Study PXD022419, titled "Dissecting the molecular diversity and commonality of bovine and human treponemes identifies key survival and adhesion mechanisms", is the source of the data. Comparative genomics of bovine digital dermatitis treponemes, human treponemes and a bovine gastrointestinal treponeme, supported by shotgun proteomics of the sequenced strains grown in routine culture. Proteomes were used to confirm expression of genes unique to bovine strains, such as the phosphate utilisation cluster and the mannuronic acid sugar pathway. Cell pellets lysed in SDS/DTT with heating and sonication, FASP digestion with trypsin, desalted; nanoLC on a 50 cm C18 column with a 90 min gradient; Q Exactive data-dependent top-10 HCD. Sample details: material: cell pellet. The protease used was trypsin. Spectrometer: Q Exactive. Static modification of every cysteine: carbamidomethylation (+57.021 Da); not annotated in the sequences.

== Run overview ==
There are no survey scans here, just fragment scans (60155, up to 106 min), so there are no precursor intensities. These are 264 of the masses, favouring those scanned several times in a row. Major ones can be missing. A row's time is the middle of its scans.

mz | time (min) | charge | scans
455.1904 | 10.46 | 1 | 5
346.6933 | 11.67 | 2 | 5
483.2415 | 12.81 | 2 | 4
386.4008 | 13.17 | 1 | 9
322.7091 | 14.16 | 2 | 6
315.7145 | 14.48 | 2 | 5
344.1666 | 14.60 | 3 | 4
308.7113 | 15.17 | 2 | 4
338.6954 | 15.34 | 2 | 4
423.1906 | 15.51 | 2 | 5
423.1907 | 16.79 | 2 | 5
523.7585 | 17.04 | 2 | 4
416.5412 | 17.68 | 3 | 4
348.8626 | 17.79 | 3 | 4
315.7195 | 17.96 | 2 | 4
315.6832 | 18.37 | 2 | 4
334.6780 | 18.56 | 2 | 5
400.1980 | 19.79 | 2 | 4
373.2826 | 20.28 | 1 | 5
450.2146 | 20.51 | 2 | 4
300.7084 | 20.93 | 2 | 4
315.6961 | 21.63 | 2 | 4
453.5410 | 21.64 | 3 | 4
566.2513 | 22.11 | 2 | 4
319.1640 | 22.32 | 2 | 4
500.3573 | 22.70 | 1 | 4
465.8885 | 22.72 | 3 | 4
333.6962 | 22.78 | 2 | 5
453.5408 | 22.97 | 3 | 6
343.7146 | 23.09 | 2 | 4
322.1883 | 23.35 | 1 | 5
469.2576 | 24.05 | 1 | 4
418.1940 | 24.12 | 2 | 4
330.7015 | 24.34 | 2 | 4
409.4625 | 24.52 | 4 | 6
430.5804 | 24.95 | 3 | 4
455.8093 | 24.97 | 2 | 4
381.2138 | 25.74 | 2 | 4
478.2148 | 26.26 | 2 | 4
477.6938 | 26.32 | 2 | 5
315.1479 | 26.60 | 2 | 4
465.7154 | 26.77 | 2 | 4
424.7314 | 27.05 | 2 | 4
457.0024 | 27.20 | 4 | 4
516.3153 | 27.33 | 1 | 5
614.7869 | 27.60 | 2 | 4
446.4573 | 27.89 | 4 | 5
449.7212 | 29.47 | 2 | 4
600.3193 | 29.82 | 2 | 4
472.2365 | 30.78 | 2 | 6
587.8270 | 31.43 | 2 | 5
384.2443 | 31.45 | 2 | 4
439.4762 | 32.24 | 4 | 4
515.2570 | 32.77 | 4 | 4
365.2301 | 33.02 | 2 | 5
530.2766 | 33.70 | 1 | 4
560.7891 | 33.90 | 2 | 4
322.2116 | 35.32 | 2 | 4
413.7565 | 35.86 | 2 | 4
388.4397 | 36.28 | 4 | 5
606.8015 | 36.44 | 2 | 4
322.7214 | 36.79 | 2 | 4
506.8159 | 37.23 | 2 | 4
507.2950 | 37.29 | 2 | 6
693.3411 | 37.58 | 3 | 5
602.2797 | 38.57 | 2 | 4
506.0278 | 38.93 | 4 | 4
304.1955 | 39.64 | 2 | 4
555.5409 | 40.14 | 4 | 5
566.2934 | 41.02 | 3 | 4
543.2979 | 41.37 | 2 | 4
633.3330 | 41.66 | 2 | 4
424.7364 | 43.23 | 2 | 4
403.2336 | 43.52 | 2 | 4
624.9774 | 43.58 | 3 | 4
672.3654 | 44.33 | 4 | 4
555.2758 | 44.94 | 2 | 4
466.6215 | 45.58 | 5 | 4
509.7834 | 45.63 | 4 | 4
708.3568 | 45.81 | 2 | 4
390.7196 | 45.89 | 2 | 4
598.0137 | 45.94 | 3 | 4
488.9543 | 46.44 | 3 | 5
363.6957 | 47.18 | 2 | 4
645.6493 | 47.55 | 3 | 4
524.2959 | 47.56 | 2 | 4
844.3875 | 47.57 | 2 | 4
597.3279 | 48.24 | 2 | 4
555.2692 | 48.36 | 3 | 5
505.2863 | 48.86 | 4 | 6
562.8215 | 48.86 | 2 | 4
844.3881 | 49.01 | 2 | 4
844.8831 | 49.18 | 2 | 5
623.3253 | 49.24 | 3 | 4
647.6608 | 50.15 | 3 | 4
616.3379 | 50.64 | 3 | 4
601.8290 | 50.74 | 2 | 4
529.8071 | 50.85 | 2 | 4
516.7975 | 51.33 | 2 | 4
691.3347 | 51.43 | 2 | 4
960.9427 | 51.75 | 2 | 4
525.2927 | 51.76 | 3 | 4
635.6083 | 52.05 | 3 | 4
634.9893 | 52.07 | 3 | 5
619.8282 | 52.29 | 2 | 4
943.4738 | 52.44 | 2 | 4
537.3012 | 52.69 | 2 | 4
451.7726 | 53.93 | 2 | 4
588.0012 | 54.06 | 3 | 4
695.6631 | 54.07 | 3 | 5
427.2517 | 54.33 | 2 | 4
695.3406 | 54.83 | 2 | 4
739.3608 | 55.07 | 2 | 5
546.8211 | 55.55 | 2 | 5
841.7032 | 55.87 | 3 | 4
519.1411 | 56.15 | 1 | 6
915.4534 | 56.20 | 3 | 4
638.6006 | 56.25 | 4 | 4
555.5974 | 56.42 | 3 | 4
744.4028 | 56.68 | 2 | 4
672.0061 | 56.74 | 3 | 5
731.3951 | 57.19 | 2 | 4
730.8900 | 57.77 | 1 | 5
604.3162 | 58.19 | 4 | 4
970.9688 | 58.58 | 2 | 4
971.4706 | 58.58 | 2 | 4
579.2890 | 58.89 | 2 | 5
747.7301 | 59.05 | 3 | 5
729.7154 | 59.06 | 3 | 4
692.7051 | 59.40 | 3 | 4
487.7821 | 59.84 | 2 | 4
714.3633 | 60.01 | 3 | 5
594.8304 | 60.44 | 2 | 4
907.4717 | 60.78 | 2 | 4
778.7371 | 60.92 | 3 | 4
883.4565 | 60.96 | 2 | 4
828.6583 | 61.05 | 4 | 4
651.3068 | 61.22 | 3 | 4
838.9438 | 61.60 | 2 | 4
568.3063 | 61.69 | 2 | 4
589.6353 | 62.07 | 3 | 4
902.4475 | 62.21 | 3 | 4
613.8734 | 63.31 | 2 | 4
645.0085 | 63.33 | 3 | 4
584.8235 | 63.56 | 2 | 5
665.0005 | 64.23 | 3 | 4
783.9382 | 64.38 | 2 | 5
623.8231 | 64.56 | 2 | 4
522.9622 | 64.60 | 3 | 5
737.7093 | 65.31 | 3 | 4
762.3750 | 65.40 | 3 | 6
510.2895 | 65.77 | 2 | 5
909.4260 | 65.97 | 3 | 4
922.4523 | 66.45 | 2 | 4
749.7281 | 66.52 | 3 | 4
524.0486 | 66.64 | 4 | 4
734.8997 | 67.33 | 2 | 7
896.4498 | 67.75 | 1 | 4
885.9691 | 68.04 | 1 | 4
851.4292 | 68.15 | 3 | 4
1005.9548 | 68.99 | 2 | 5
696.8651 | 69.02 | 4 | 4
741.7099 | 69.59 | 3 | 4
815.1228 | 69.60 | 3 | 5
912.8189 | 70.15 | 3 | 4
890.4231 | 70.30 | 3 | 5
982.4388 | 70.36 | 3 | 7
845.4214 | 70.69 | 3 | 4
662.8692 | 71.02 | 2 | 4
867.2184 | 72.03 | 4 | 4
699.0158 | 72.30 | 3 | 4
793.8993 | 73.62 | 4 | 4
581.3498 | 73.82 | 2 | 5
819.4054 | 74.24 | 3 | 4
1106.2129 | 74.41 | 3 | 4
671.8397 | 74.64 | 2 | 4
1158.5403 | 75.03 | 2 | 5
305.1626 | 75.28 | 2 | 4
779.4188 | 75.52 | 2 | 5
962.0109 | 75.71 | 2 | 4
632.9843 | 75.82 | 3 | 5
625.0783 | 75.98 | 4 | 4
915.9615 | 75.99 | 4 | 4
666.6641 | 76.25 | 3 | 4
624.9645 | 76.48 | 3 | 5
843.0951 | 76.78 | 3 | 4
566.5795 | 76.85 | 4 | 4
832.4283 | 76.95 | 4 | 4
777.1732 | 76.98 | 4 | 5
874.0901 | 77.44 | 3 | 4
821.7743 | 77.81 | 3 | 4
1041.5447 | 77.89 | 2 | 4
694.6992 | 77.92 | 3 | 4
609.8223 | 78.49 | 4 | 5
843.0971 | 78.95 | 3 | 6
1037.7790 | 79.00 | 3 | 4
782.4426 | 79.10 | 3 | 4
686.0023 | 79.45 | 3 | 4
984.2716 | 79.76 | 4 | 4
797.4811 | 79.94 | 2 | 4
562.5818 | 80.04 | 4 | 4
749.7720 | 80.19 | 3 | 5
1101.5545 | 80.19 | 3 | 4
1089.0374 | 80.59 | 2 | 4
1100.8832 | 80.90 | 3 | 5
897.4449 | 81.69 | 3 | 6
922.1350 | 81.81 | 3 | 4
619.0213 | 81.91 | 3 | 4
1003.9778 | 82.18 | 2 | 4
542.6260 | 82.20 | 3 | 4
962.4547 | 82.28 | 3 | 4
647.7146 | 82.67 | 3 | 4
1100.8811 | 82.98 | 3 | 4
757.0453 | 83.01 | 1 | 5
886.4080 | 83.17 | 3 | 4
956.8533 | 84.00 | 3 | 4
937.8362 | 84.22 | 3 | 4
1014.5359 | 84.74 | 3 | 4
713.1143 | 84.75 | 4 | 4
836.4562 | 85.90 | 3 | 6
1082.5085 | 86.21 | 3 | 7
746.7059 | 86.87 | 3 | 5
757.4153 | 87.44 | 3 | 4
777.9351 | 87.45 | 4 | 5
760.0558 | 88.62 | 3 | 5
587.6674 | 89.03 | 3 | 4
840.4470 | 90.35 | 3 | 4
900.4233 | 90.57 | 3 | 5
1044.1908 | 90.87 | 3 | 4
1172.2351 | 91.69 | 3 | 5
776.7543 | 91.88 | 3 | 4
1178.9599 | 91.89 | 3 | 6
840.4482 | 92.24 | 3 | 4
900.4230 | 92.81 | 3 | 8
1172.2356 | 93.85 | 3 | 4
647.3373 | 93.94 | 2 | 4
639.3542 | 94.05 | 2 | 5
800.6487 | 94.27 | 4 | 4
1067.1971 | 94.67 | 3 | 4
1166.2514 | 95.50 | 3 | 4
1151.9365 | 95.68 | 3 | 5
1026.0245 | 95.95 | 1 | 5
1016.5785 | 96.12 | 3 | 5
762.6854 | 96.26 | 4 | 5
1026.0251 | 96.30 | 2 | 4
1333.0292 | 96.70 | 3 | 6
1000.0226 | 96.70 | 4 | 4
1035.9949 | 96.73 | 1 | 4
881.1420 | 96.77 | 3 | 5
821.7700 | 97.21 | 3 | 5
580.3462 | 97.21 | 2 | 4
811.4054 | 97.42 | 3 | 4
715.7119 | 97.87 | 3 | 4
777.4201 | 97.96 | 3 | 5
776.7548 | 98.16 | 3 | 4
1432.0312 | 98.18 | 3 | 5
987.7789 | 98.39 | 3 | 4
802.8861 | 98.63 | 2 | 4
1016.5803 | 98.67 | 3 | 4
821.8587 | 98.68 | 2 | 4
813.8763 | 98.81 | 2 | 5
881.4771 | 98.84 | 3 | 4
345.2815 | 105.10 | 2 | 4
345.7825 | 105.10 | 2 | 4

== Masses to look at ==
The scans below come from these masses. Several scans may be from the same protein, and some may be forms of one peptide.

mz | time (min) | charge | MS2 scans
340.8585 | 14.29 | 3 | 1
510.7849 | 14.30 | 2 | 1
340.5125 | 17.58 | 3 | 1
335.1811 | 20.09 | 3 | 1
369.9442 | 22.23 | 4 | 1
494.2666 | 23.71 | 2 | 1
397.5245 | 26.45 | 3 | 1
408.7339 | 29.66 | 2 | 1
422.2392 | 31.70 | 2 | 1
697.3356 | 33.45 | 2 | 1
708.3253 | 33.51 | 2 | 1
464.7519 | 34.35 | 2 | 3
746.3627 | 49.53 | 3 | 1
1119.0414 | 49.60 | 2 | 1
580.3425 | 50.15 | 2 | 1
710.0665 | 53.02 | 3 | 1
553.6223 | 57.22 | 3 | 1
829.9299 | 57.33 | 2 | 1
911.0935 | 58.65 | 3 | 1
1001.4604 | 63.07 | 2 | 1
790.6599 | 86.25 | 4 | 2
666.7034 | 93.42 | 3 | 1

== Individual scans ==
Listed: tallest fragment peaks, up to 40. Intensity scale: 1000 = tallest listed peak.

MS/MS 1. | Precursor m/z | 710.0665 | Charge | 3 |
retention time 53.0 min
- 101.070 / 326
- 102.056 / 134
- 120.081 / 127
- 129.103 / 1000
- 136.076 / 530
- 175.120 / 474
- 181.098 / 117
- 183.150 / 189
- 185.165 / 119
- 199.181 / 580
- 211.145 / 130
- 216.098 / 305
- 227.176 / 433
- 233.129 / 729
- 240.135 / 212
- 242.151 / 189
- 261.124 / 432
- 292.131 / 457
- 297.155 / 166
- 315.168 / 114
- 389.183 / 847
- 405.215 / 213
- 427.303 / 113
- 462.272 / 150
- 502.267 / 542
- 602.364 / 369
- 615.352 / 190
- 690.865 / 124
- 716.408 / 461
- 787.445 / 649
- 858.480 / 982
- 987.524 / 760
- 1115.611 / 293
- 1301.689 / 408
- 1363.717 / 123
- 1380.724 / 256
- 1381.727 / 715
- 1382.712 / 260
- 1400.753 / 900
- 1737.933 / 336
Proposed peptide: IPYQLIVGEKEAANGSLAVR 99%
Protein: Threonine--tRNA ligase (thrS, A0A0B7GZ01, Treponema phagedenis)
Peak identities: 101.070 [Imm-Q], 102.056 [Imm-E], 136.076 [Imm-Y], 175.120 [y1], 183.150 [a2], 199.181 [int LI-CO], 211.145 [b2], 227.176 [int LI], 233.129 [int PY-CO], 242.151 [int QL], 261.124 [int PY], 292.131 [int YQ], 297.155 [int GEK-H2O], 315.168 [int GEK], 389.183 [int PYQ], 405.215 [int YQL], 502.267 [b4], 602.364 [y6], 615.352 [b5], 716.408 [y7], 787.445 [y8], 858.480 [y9], 987.524 [y10], 1115.611 [y11], 1301.689 [y13], 1400.753 [y14]

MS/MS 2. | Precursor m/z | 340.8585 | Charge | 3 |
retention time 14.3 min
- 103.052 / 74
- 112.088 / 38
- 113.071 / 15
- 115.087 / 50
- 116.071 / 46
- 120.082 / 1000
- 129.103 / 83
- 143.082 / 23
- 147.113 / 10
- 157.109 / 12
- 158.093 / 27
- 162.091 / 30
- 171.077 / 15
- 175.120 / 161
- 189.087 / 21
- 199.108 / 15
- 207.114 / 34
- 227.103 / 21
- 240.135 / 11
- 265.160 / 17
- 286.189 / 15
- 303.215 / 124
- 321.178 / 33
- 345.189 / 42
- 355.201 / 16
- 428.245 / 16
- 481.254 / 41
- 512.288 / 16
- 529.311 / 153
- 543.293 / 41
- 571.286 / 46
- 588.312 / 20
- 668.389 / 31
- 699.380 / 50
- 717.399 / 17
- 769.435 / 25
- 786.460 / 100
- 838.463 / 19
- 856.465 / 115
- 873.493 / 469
Proposed peptide: FSTRPEKR 99%
Protein: Threonine--tRNA ligase (thrS, A0A0B7GZ01, Treponema phagedenis)
Peak identities: 112.088 [Imm-R-NH3], 120.082 [Imm-F], 157.109 [y1-H2O], 158.093 [y1-NH3], 171.077 [int ST-H2O], 175.120 [y1], 189.087 [int ST], 199.108 [int PE-CO], 207.114 [a2], 227.103 [int PE], 265.160 [y4 2+], 286.189 [y2-NH3], 303.215 [y2], 345.189 [int STR], 355.201 [int PEK], 428.245 [y7-H2O 2+], 512.288 [y4-NH3], 529.311 [y4], 668.389 [y5-NH3], 769.435 [y6-NH3], 786.460 [y6], 856.465 [y7-NH3], 873.493 [y7]

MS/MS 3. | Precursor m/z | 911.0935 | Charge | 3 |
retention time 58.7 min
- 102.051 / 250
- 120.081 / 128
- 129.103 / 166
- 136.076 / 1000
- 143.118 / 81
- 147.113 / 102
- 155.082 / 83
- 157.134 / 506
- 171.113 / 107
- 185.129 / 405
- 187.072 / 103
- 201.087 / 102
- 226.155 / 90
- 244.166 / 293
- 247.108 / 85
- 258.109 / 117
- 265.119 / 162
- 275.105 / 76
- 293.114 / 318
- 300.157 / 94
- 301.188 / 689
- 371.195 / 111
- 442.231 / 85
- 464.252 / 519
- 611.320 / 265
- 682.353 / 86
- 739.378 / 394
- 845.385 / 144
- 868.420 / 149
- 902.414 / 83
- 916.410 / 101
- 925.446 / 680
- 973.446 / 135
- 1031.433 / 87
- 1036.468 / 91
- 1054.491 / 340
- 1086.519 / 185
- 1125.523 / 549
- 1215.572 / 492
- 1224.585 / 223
Proposed peptide: ALADACKDAGLEYEVAEGEGAFYGPK 99%
Protein: Threonine--tRNA ligase (thrS, A0A0B7GZ01, Treponema phagedenis)
Peak identities: 120.081 [Imm-F], 129.103 [y1-H2O], 136.076 [Imm-Y], 143.118 [int GL-CO], 147.113 [y1], 155.082 [int GP], 157.134 [a2], 171.113 [int GL], 185.129 [b2], 187.072 [int AD], 201.087 [int AE], 226.155 [y2-H2O], 244.166 [y2], 258.109 [int ADA], 265.119 [int EY-CO], 275.105 [int EY-H2O], 293.114 [int EY], 300.157 [int LAD], 301.188 [y3], 371.195 [b4], 442.231 [b5], 464.252 [y4], 611.320 [y5], 682.353 [y6], 739.378 [y7], 845.385 [b8], 868.420 [y8], 925.446 [y9], 973.446 [b10], 1036.468 [y10-H2O], 1054.491 [y10], 1086.519 [b11], 1125.523 [y11], 1215.572 [b12], 1224.585 [y12]

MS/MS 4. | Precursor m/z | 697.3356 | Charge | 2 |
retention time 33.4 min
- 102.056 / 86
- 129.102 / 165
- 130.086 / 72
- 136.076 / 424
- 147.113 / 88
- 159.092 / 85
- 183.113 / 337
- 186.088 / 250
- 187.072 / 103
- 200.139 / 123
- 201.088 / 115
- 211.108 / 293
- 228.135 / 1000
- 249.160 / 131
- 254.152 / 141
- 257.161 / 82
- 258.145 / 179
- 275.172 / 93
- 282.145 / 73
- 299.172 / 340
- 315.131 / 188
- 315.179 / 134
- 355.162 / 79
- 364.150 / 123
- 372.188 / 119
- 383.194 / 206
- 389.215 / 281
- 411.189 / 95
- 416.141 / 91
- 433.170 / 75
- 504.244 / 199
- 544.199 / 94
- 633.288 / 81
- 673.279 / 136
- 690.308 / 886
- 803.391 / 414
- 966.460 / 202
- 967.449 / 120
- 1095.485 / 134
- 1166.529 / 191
Proposed peptide: LNAEYIGEDNQK 99%
Protein: Threonine--tRNA ligase (thrS, A0A0B7GZ01, Treponema phagedenis)
Peak identities: 102.056 [Imm-E], 129.102 [y1-H2O], 130.086 [y1-NH3], 136.076 [Imm-Y], 147.113 [y1], 186.088 [int NA], 187.072 [int GE], 200.139 [a2], 201.088 [int AE], 211.108 [b2-NH3], 228.135 [b2], 257.161 [y2-H2O], 258.145 [y2-NH3], 275.172 [y2], 282.145 [b3-NH3], 299.172 [b3], 315.131 [int NAE], 364.150 [int AEY], 372.188 [y3-NH3], 389.215 [y3], 411.189 [b4-NH3], 416.141 [int GEDN], 504.244 [y4], 633.288 [y5], 673.279 [y6-NH3], 690.308 [y6], 803.391 [y7], 966.460 [y8], 1095.485 [y9], 1166.529 [y10]

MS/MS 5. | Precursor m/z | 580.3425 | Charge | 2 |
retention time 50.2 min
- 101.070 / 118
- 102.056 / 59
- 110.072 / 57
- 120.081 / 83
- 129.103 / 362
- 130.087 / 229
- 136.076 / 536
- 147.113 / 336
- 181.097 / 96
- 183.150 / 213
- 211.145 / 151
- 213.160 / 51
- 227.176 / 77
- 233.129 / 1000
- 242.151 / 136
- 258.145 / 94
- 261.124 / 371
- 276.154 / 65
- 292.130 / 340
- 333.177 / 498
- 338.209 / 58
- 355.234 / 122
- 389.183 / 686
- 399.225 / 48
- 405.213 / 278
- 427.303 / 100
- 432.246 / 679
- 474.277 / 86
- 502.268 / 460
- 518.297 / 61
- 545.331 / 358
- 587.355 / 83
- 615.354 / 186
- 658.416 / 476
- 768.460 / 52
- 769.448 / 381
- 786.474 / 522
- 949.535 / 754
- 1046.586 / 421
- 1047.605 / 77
Compared with scan 1, the neutral mass is about 968.51 Da lighter. Shared peaks include scan 1's b2, b4 and b5. Moved by the same mass: that scan's y13 to 333.177 (y3 here), y14 to 432.246 (y4 here).
Proposed peptide: IPYQLIVGEK 99%
Protein: Threonine--tRNA ligase (thrS, A0A0B7GZ01, Treponema phagedenis)
Peak identities: 101.070 [Imm-Q], 102.056 [Imm-E], 129.103 [y1-H2O], 130.087 [y1-NH3], 136.076 [Imm-Y], 147.113 [y1], 183.150 [a2], 211.145 [b2], 213.160 [int IV], 227.176 [int LI], 233.129 [int PY-CO], 242.151 [int QL], 258.145 [y2-H2O], 261.124 [int PY], 276.154 [y2], 292.130 [int YQ], 333.177 [y3], 355.234 [int QLI], 389.183 [int PYQ], 399.225 [int IVGE], 405.213 [int YQL], 432.246 [y4], 502.268 [b4], 518.297 [int YQLI], 545.331 [y5], 587.355 [a5], 615.354 [b5], 658.416 [y6], 768.460 [y7-H2O], 769.448 [y7-NH3], 786.474 [y7], 949.535 [y8], 1046.586 [y9]

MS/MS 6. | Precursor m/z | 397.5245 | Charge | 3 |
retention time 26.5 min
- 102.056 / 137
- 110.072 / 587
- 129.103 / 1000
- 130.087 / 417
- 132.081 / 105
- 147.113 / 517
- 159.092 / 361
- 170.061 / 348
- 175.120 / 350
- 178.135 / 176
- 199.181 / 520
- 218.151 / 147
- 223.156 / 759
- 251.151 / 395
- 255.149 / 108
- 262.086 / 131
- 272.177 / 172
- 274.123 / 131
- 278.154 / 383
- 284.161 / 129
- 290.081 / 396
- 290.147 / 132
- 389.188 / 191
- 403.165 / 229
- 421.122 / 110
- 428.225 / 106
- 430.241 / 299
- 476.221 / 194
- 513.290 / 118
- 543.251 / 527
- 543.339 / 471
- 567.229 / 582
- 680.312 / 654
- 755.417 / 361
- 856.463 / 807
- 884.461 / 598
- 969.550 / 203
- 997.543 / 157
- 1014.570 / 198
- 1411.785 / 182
Proposed peptide: RVGDDATWDR 90%
Protein: Threonine--tRNA ligase (thrS, A0A0B7GZ01, Treponema phagedenis)
Peak identities: 159.092 [Imm-W], 175.120 [y1], 290.147 [y2], 428.225 [b4], 476.221 [y3], 543.251 [b5]

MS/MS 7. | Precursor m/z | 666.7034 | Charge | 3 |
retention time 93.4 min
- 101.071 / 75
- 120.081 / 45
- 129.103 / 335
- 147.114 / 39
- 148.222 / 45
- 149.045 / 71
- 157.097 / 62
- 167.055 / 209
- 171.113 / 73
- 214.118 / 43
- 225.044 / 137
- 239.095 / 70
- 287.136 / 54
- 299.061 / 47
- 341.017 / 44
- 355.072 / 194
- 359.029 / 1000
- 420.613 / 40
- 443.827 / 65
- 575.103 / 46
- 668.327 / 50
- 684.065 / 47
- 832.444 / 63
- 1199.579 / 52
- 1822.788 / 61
Proposed peptide: no reliable match

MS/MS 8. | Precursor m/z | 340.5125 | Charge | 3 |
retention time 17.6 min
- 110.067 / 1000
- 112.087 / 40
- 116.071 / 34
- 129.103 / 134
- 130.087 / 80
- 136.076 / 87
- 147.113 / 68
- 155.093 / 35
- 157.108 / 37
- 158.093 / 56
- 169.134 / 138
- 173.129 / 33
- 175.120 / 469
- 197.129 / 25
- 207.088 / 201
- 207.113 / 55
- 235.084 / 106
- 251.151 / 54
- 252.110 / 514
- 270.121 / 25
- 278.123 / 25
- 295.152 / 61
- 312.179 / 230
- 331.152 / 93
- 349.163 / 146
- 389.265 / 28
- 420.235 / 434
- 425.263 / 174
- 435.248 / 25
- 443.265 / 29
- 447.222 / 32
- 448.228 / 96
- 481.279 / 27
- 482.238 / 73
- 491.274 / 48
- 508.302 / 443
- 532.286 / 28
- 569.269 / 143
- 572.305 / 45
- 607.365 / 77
Proposed peptide: HNPVM(+15.99)LHR 99%
Protein: Threonine--tRNA ligase (thrS, A0A0B7GZ01, Treponema phagedenis)
Peak identities: 112.087 [Imm-R-NH3], 157.108 [y1-H2O], 158.093 [y1-NH3], 175.120 [y1], 235.084 [b2-NH3], 252.110 [b2], 295.152 [y2-NH3], 312.179 [y2], 331.152 [b3-H2O], 349.163 [b3], 420.235 [a4], 425.263 [y3], 448.228 [b4], 508.302 [y4-CH4SO], 572.305 [y4]

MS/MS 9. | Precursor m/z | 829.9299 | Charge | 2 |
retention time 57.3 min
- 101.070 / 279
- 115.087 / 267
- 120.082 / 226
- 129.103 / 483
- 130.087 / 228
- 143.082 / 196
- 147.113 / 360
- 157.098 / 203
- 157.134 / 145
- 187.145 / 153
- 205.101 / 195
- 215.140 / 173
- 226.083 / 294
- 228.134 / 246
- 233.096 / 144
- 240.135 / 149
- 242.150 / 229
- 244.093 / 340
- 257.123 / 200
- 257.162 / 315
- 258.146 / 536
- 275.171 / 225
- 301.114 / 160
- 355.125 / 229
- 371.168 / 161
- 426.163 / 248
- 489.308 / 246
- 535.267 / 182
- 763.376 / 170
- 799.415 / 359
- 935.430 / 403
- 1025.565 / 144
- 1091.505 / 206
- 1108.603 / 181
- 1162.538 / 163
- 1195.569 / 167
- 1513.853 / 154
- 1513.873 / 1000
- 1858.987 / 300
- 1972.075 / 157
Proposed peptide: TMTTEAFVNFIKEK 60%; else anything else 40%
Protein: Threonine--tRNA ligase (thrS, A0A0B7GZ01, Treponema phagedenis), if the peptide is right
Peak identities: 120.082 [Imm-F], 129.103 [y1-H2O], 130.087 [y1-NH3], 147.113 [y1], 205.101 [a2], 233.096 [b2], 258.146 [y2-H2O]
Probable second peptide in the scan: AANEGALTEDPYLRPGDIITIQK (3+), giving 143.082 [b2], 257.123 [b3], 275.171 [y2], 1513.873 [y13], 1858.987 [y16], 1972.075 [y17]

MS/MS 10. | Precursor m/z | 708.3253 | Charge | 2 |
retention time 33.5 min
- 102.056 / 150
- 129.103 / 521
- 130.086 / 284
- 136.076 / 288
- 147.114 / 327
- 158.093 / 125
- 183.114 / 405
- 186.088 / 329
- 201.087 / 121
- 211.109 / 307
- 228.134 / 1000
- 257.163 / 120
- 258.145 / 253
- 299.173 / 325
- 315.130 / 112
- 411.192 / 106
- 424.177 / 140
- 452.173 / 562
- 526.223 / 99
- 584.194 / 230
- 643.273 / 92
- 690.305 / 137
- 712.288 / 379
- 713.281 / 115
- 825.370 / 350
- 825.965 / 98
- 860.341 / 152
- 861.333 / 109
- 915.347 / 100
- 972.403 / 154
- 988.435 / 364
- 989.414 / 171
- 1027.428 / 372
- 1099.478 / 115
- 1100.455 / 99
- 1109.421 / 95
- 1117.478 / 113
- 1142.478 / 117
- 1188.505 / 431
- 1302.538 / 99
Relative to scan 4, this peptide measures about 21.98 Da heavier. The peaks in common include scan 4's b2, b3 and y1. Shifted by that mass: that scan's y4 to 526.223, y6 to 712.288, y7 to 825.370, y8 to 988.435, y9 to 1117.478.
Proposed peptide: LNAEYIGEDNQK with a sodium ion in place of a proton (+21.982 Da) (unlocalised) 90%
Protein: Threonine--tRNA ligase (thrS, A0A0B7GZ01, Treponema phagedenis)
Peak identities: 102.056 [Imm-E], 129.103 [y1-H2O], 130.086 [y1-NH3], 136.076 [Imm-Y], 147.114 [y1], 158.093 [int NA-CO], 186.088 [int NA], 201.087 [int AE], 211.109 [b2-NH3], 228.134 [b2], 257.163 [y2-H2O], 258.145 [y2-NH3], 299.173 [b3], 315.130 [int NAE], 411.192 [b4-NH3], 526.223 [y4], 643.273 [y11-NH3 2+], 712.288 [y6], 825.370 [y7], 988.435 [y8], 1027.428 [b9], 1100.455 [y9-NH3], 1117.478 [y9], 1188.505 [y10]

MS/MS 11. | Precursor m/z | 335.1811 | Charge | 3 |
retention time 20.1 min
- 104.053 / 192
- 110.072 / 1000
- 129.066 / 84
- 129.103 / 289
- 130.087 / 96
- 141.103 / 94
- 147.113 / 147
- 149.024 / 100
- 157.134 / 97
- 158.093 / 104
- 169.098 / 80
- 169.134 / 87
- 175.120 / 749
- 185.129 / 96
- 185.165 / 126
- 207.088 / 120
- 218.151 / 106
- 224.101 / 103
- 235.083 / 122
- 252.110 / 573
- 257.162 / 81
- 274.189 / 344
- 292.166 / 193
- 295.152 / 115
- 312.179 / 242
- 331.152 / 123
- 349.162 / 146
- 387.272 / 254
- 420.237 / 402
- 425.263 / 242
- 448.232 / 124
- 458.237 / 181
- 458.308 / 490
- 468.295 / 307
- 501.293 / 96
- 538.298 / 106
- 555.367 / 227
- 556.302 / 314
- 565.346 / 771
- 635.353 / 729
Relative to scan 8, the neutral mass is about 15.99 Da lighter. Shared peaks include scan 8's b2, b3, b4, y1, y2 and y3. Moved by the same mass: that scan's y4 to 556.302.
Proposed peptide: HNPVMLHR 99%
Protein: Threonine--tRNA ligase (thrS, A0A0B7GZ01, Treponema phagedenis)
Peak identities: 104.053 [Imm-M], 110.072 [Imm-H], 158.093 [y1-NH3], 175.120 [y1], 235.083 [b2-NH3], 252.110 [b2], 295.152 [y2-NH3], 312.179 [y2], 331.152 [b3-H2O], 349.162 [b3], 420.237 [a4], 425.263 [y3], 448.232 [b4], 556.302 [y4]

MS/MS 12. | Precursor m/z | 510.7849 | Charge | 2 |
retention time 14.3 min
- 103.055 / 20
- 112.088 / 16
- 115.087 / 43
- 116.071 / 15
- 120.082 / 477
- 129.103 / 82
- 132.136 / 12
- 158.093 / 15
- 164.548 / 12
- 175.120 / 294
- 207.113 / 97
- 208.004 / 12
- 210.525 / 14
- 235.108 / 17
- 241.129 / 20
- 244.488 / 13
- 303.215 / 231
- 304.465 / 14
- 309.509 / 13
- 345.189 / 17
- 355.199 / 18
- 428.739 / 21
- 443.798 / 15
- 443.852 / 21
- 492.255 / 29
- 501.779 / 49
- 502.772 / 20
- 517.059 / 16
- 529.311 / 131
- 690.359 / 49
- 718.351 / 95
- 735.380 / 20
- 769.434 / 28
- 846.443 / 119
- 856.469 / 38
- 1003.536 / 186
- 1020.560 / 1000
The same neutral mass as scan 2, in a different charge state and at about the same time. Shared peaks include that scan's y1, y2 and y4.
Proposed peptide: FSTRPEKR 98%
Protein: Threonine--tRNA ligase (thrS, A0A0B7GZ01, Treponema phagedenis)
Peak identities: 112.088 [Imm-R-NH3], 120.082 [Imm-F], 158.093 [y1-NH3], 175.120 [y1], 207.113 [a2], 235.108 [b2], 303.215 [y2], 345.189 [int STR], 355.199 [int PEK], 428.739 [y7-NH3 2+], 492.255 [b4], 501.779 [parent-H2O 2+], 529.311 [y4], 690.359 [a6], 718.351 [b6], 769.434 [y6-NH3], 846.443 [b7], 856.469 [y7-NH3], 1020.560 [parent]

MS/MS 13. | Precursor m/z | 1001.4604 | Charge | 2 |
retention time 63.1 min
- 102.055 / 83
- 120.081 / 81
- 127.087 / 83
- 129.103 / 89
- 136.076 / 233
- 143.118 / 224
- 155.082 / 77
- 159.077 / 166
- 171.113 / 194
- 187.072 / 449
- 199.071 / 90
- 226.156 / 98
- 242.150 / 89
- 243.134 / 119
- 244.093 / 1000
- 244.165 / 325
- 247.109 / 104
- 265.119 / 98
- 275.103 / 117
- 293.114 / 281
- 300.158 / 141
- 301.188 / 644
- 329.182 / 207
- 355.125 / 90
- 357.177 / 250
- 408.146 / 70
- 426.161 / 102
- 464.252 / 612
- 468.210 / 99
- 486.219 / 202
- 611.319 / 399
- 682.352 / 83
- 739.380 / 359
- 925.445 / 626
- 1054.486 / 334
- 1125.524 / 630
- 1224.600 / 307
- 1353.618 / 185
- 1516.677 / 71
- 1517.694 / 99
Against scan 3, this peptide measures about 729.35 Da lighter. Shared peaks include that scan's y4, y5, y6, y7, y9, y10, y11 and y12. Shifted by that mass: that scan's b10 to 244.093 (b3 here), b12 to 486.219 (b5 here).
Proposed peptide: DAGLEYEVAEGEGAFYGPK 99%
Protein: Threonine--tRNA ligase (thrS, A0A0B7GZ01, Treponema phagedenis)
Peak identities: 102.055 [Imm-E], 120.081 [Imm-F], 127.087 [int GP-CO], 129.103 [y1-H2O], 136.076 [Imm-Y], 143.118 [int GL-CO], 155.082 [int GP], 159.077 [a2], 171.113 [int GL], 187.072 [b2], 226.156 [y2-H2O], 242.150 [int AGL], 243.134 [int LE], 244.093 [b3], 244.165 [y2], 265.119 [int EY-CO], 275.103 [int EY-H2O], 293.114 [int EY], 300.158 [int GLE], 301.188 [y3], 329.182 [a4], 357.177 [b4], 464.252 [y4], 468.210 [b5-H2O], 486.219 [b5], 611.319 [y5], 682.352 [y6], 739.380 [y7], 925.445 [y9], 1054.486 [y10], 1125.524 [y11], 1224.600 [y12], 1353.618 [y13]

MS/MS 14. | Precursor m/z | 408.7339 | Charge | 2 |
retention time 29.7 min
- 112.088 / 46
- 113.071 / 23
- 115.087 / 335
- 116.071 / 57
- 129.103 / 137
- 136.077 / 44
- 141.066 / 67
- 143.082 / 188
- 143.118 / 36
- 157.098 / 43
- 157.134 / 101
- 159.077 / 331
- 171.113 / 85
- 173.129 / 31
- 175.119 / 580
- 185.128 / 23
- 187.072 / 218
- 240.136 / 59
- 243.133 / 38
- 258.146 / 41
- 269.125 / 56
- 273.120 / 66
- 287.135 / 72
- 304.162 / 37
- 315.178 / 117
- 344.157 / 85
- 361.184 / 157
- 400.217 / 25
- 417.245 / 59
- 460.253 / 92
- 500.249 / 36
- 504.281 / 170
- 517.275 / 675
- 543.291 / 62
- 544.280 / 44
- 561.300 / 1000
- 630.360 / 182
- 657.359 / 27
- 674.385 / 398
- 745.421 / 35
Proposed peptide: AALGSLER 99%
Protein: Threonine--tRNA ligase (thrS, A0A0B7GZ01, Treponema phagedenis)
Peak identities: 112.088 [Imm-R-NH3], 115.087 [a2], 143.082 [b2], 143.118 [int LG-CO], 157.134 [int AL-CO], 171.113 [int LG], 175.119 [y1], 185.128 [int AL], 240.136 [int LGS-H2O], 243.133 [int LE], 258.146 [int LGS], 287.135 [y2-NH3], 304.162 [y2], 400.217 [b5], 417.245 [y3], 504.281 [y4], 543.291 [y5-H2O], 561.300 [y5], 657.359 [y6-NH3], 674.385 [y6], 745.421 [y7]
Probable second peptide in the scan: DALGVADR (2+), giving 187.072 [b2], 361.184 [y3], 460.253 [y4], 517.275 [y5], 630.360 [y6]

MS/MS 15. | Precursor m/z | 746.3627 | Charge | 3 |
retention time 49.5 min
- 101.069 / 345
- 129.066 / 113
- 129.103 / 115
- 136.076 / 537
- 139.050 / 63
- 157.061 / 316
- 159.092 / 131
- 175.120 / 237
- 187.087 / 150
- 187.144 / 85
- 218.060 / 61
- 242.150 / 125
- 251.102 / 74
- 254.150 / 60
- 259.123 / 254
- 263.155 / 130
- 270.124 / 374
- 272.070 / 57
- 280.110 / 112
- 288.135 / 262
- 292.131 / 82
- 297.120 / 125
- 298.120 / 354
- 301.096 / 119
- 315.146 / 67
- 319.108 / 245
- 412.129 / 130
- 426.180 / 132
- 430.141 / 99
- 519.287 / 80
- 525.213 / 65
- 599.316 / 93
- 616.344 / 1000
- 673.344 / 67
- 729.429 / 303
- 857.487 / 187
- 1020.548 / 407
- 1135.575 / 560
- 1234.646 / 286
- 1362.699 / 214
Proposed peptide: EWQCGTIQVDYQLPSKER 99%
Protein: Threonine--tRNA ligase (thrS, A0A0B7GZ01, Treponema phagedenis)
Peak identities: 136.076 [Imm-Y], 159.092 [Imm-W], 175.120 [y1], 218.060 [int CG], 242.150 [int IQ], 288.135 [a2], 292.131 [int YQ], 298.120 [b2-H2O], 301.096 [int CGT-H2O], 315.146 [int WQ], 319.108 [int CGT], 426.180 [b3-H2O], 519.287 [y4], 599.316 [y5-NH3], 616.344 [y5], 673.344 [y11-NH3 2+], 729.429 [y6], 857.487 [y7], 1020.548 [y8], 1135.575 [y9], 1234.646 [y10], 1362.699 [y11]

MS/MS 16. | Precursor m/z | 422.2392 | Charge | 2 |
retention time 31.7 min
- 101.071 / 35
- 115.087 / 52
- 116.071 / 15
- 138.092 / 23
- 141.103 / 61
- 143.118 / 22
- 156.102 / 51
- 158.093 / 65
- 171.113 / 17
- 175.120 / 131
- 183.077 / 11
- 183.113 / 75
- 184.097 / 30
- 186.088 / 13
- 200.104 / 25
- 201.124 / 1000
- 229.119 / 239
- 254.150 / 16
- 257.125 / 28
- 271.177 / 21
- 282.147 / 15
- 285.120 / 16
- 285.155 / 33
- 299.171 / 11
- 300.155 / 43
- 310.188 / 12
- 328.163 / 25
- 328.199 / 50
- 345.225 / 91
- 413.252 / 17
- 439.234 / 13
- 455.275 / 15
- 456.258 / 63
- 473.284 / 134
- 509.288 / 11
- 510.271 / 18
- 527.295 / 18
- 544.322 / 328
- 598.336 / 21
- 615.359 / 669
Proposed peptide: DLAAQGLR 99%
Protein: Threonine--tRNA ligase (thrS, A0A0B7GZ01, Treponema phagedenis)
Peak identities: 101.071 [Imm-Q], 143.118 [int GL-CO], 158.093 [y1-NH3], 171.113 [int GL], 175.120 [y1], 186.088 [int QG], 200.104 [int AQ], 201.124 [a2], 229.119 [b2], 257.125 [int AQG], 271.177 [y2-NH3], 282.147 [b3-H2O], 299.171 [int QGL], 300.155 [b3], 328.163 [int AAQG], 328.199 [y3-NH3], 345.225 [y3], 455.275 [y4-H2O], 456.258 [y4-NH3], 473.284 [y4], 527.295 [y5-NH3], 544.322 [y5], 598.336 [y6-NH3], 615.359 [y6]

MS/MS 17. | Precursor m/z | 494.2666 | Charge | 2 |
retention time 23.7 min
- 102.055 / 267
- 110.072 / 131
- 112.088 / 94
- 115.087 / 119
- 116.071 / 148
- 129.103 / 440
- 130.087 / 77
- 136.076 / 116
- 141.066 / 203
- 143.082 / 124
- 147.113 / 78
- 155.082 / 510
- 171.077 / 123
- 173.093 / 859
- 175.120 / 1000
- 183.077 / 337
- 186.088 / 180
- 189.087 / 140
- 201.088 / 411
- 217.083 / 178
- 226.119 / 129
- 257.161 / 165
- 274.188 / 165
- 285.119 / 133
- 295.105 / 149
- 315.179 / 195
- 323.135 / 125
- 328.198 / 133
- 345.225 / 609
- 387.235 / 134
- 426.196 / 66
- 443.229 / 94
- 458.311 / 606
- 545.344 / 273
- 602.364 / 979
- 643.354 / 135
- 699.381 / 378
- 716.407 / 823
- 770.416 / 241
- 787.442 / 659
Relative to scan 1, the neutral mass is about 1140.66 Da lighter. The peaks in common include that scan's y1, y6, y7 and y8.
Proposed peptide: EAANGSLAVR 99%
Protein: Threonine--tRNA ligase (thrS, A0A0B7GZ01, Treponema phagedenis)
Peak identities: 102.055 [a1], 112.088 [Imm-R-NH3], 115.087 [int AA-CO], 143.082 [int AA], 173.093 [a2], 175.120 [y1], 183.077 [b2-H2O], 186.088 [int AN], 201.088 [b2], 257.161 [y2-NH3], 274.188 [y2], 328.198 [y3-NH3], 345.225 [y3], 458.311 [y4], 545.344 [y5], 602.364 [y6], 699.381 [y7-NH3], 716.407 [y7], 770.416 [y8-NH3], 787.442 [y8]

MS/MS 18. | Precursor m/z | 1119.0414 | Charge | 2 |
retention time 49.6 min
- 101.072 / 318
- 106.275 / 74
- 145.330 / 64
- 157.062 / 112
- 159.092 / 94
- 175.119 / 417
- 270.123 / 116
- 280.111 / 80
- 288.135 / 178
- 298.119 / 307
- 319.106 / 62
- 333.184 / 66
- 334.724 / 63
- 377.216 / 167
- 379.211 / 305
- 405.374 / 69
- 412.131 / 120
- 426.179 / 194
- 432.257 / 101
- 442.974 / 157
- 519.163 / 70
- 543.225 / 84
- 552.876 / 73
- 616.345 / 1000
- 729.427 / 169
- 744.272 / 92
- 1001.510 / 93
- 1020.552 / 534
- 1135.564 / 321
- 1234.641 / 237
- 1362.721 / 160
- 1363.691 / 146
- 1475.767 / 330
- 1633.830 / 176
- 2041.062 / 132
Same neutral mass as scan 15, at another charge and at about the same time. The peaks in common include scan 15's y1, y5, y6, y8, y9, y10 and y11.
Proposed peptide: EWQCGTIQVDYQLPSKER 99%
Protein: Threonine--tRNA ligase (thrS, A0A0B7GZ01, Treponema phagedenis)
Peak identities: 101.072 [Imm-Q], 159.092 [Imm-W], 175.119 [y1], 288.135 [a2], 298.119 [b2-H2O], 319.106 [int CGT], 426.179 [b3-H2O], 432.257 [y3], 616.345 [y5], 729.427 [y6], 744.272 [b6-H2O], 1020.552 [y8], 1135.564 [y9], 1234.641 [y10], 1362.721 [y11], 1475.767 [y12], 1633.830 [y14]

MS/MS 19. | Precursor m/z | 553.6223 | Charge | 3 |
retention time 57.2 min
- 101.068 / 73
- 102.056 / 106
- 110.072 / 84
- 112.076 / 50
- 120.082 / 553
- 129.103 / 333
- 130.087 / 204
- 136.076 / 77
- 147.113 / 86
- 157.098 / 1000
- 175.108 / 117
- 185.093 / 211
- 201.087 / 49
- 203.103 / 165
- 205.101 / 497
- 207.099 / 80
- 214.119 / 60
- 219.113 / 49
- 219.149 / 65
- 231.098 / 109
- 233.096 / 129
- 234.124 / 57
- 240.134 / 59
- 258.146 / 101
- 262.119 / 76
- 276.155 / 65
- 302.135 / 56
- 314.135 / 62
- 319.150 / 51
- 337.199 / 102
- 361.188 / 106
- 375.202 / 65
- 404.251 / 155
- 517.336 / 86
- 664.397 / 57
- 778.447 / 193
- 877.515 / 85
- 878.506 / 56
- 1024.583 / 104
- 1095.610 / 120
Proposed peptide: TMTTEAFVNFIKEK 99%
Protein: Threonine--tRNA ligase (thrS, A0A0B7GZ01, Treponema phagedenis)
Peak identities: 102.056 [Imm-E], 120.082 [Imm-F], 129.103 [y1-H2O], 130.087 [y1-NH3], 147.113 [y1], 175.108 [int TT-CO], 185.093 [int TT-H2O], 201.087 [int EA], 203.103 [int TT], 205.101 [a2], 214.119 [int VN], 219.113 [int AF], 231.098 [int TE], 233.096 [b2], 234.124 [int NF-CO], 258.146 [y2-H2O], 262.119 [int NF], 276.155 [y2], 302.135 [int TEA], 361.188 [int FVN], 375.202 [int NFI], 404.251 [y3], 517.336 [y4], 664.397 [y5], 778.447 [y6], 877.515 [y7], 1024.583 [y8]

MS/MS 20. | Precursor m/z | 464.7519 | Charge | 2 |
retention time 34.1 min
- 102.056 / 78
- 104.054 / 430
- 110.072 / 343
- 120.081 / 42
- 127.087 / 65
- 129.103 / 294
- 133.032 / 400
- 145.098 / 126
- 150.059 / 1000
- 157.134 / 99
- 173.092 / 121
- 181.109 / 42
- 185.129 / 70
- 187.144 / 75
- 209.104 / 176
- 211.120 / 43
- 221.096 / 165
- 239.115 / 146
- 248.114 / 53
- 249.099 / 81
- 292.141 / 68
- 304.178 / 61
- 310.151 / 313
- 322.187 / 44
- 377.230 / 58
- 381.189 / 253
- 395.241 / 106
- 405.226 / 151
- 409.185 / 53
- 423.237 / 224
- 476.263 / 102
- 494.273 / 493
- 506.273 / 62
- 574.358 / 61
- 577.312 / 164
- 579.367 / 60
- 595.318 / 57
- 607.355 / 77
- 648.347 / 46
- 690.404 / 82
Proposed peptide: IATHAITAM 98%
Protein: Threonine--tRNA ligase (thrS, A0A0B7GZ01, Treponema phagedenis)
Peak identities: 104.054 [Imm-M], 110.072 [Imm-H], 145.098 [int AT-CO], 150.059 [y1], 157.134 [a2], 173.092 [int AT], 181.109 [int HA-CO], 185.129 [b2], 209.104 [int HA], 211.120 [int TH-CO], 221.096 [y2], 239.115 [int TH], 292.141 [int ATH-H2O], 304.178 [b6 2+], 310.151 [int ATH], 322.187 [int HAI], 381.189 [int ATHA], 395.241 [a4], 405.226 [b4-H2O], 423.237 [b4], 476.263 [b5-H2O], 494.273 [b5], 506.273 [y5], 579.367 [a6], 607.355 [b6], 690.404 [b7-H2O]

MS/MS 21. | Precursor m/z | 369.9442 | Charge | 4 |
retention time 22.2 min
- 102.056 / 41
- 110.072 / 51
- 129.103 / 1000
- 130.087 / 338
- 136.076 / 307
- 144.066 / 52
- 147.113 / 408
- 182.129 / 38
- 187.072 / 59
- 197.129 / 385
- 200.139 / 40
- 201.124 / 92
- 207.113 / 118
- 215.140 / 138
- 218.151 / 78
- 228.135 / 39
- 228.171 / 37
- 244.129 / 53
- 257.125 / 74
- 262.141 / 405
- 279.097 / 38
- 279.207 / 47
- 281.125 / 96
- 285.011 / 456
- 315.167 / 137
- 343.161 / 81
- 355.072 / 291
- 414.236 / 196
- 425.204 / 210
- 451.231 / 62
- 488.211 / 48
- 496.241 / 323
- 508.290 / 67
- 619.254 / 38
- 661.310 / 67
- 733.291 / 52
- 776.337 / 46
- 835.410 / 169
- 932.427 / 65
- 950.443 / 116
Proposed peptide: VKADIDTDRMNAK 99%
Protein: Threonine--tRNA ligase (thrS, A0A0B7GZ01, Treponema phagedenis)
Peak identities: 129.103 [y1-H2O], 130.087 [y1-NH3], 147.113 [y1], 200.139 [y2-H2O], 201.124 [y2-NH3], 218.151 [y2], 228.171 [b2], 315.167 [y3-NH3], 414.236 [b4], 488.211 [int DTDR], 835.410 [y7], 932.427 [y8-H2O], 950.443 [y8]

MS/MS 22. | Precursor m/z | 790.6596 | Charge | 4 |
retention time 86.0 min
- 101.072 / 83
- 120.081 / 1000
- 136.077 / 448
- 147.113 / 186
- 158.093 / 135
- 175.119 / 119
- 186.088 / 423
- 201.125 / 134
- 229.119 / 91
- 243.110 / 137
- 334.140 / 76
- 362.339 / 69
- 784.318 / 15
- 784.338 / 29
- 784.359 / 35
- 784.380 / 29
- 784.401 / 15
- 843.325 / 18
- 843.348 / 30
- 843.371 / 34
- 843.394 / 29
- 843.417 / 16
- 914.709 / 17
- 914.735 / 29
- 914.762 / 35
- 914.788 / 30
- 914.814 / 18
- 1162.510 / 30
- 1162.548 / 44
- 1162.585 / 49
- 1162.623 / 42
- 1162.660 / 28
Proposed peptide: no reliable match

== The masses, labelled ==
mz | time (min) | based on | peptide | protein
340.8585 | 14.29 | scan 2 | FSTRPEKR | thrS
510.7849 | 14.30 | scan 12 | FSTRPEKR | thrS
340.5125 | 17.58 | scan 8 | HNPVM(+15.99)LHR | thrS
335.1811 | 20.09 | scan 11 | HNPVMLHR | thrS
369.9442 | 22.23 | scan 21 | VKADIDTDRMNAK | thrS
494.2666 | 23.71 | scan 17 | EAANGSLAVR | thrS
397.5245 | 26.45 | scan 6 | RVGDDATWDR | thrS
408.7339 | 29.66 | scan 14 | AALGSLER | thrS
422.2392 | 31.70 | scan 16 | DLAAQGLR | thrS
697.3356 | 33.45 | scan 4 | LNAEYIGEDNQK | thrS
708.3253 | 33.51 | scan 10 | LNAEYIGEDNQK with a sodium ion in place of a proton (+21.982 Da) (unlocalised) | thrS
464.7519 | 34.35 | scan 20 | IATHAITAM | thrS
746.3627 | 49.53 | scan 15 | EWQCGTIQVDYQLPSKER | thrS
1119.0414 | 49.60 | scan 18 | EWQCGTIQVDYQLPSKER | thrS
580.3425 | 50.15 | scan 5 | IPYQLIVGEK | thrS
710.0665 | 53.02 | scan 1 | IPYQLIVGEKEAANGSLAVR | thrS
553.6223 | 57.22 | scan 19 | TMTTEAFVNFIKEK | thrS
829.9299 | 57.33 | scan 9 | TMTTEAFVNFIKEK (uncertain) | thrS, if the peptide is right
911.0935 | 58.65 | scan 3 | ALADACKDAGLEYEVAEGEGAFYGPK | thrS
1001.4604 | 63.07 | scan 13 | DAGLEYEVAEGEGAFYGPK | thrS
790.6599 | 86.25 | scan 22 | unlabelled | -
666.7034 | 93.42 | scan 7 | unlabelled | -

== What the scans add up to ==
- Scans 1, 2, 3, 4, 5, 6, 8, 10, 11, 12, 13, 14, 15, 16, 17, 18, 19, 20 and 21: 15 peptides of Threonine--tRNA ligase (thrS, A0A0B7GZ01, Treponema phagedenis). These scans cover residues 362-378, 382-407, 419-464, 505-525, 534-553 and 561-583 of its 583 residues. Scan 9 may belong here too.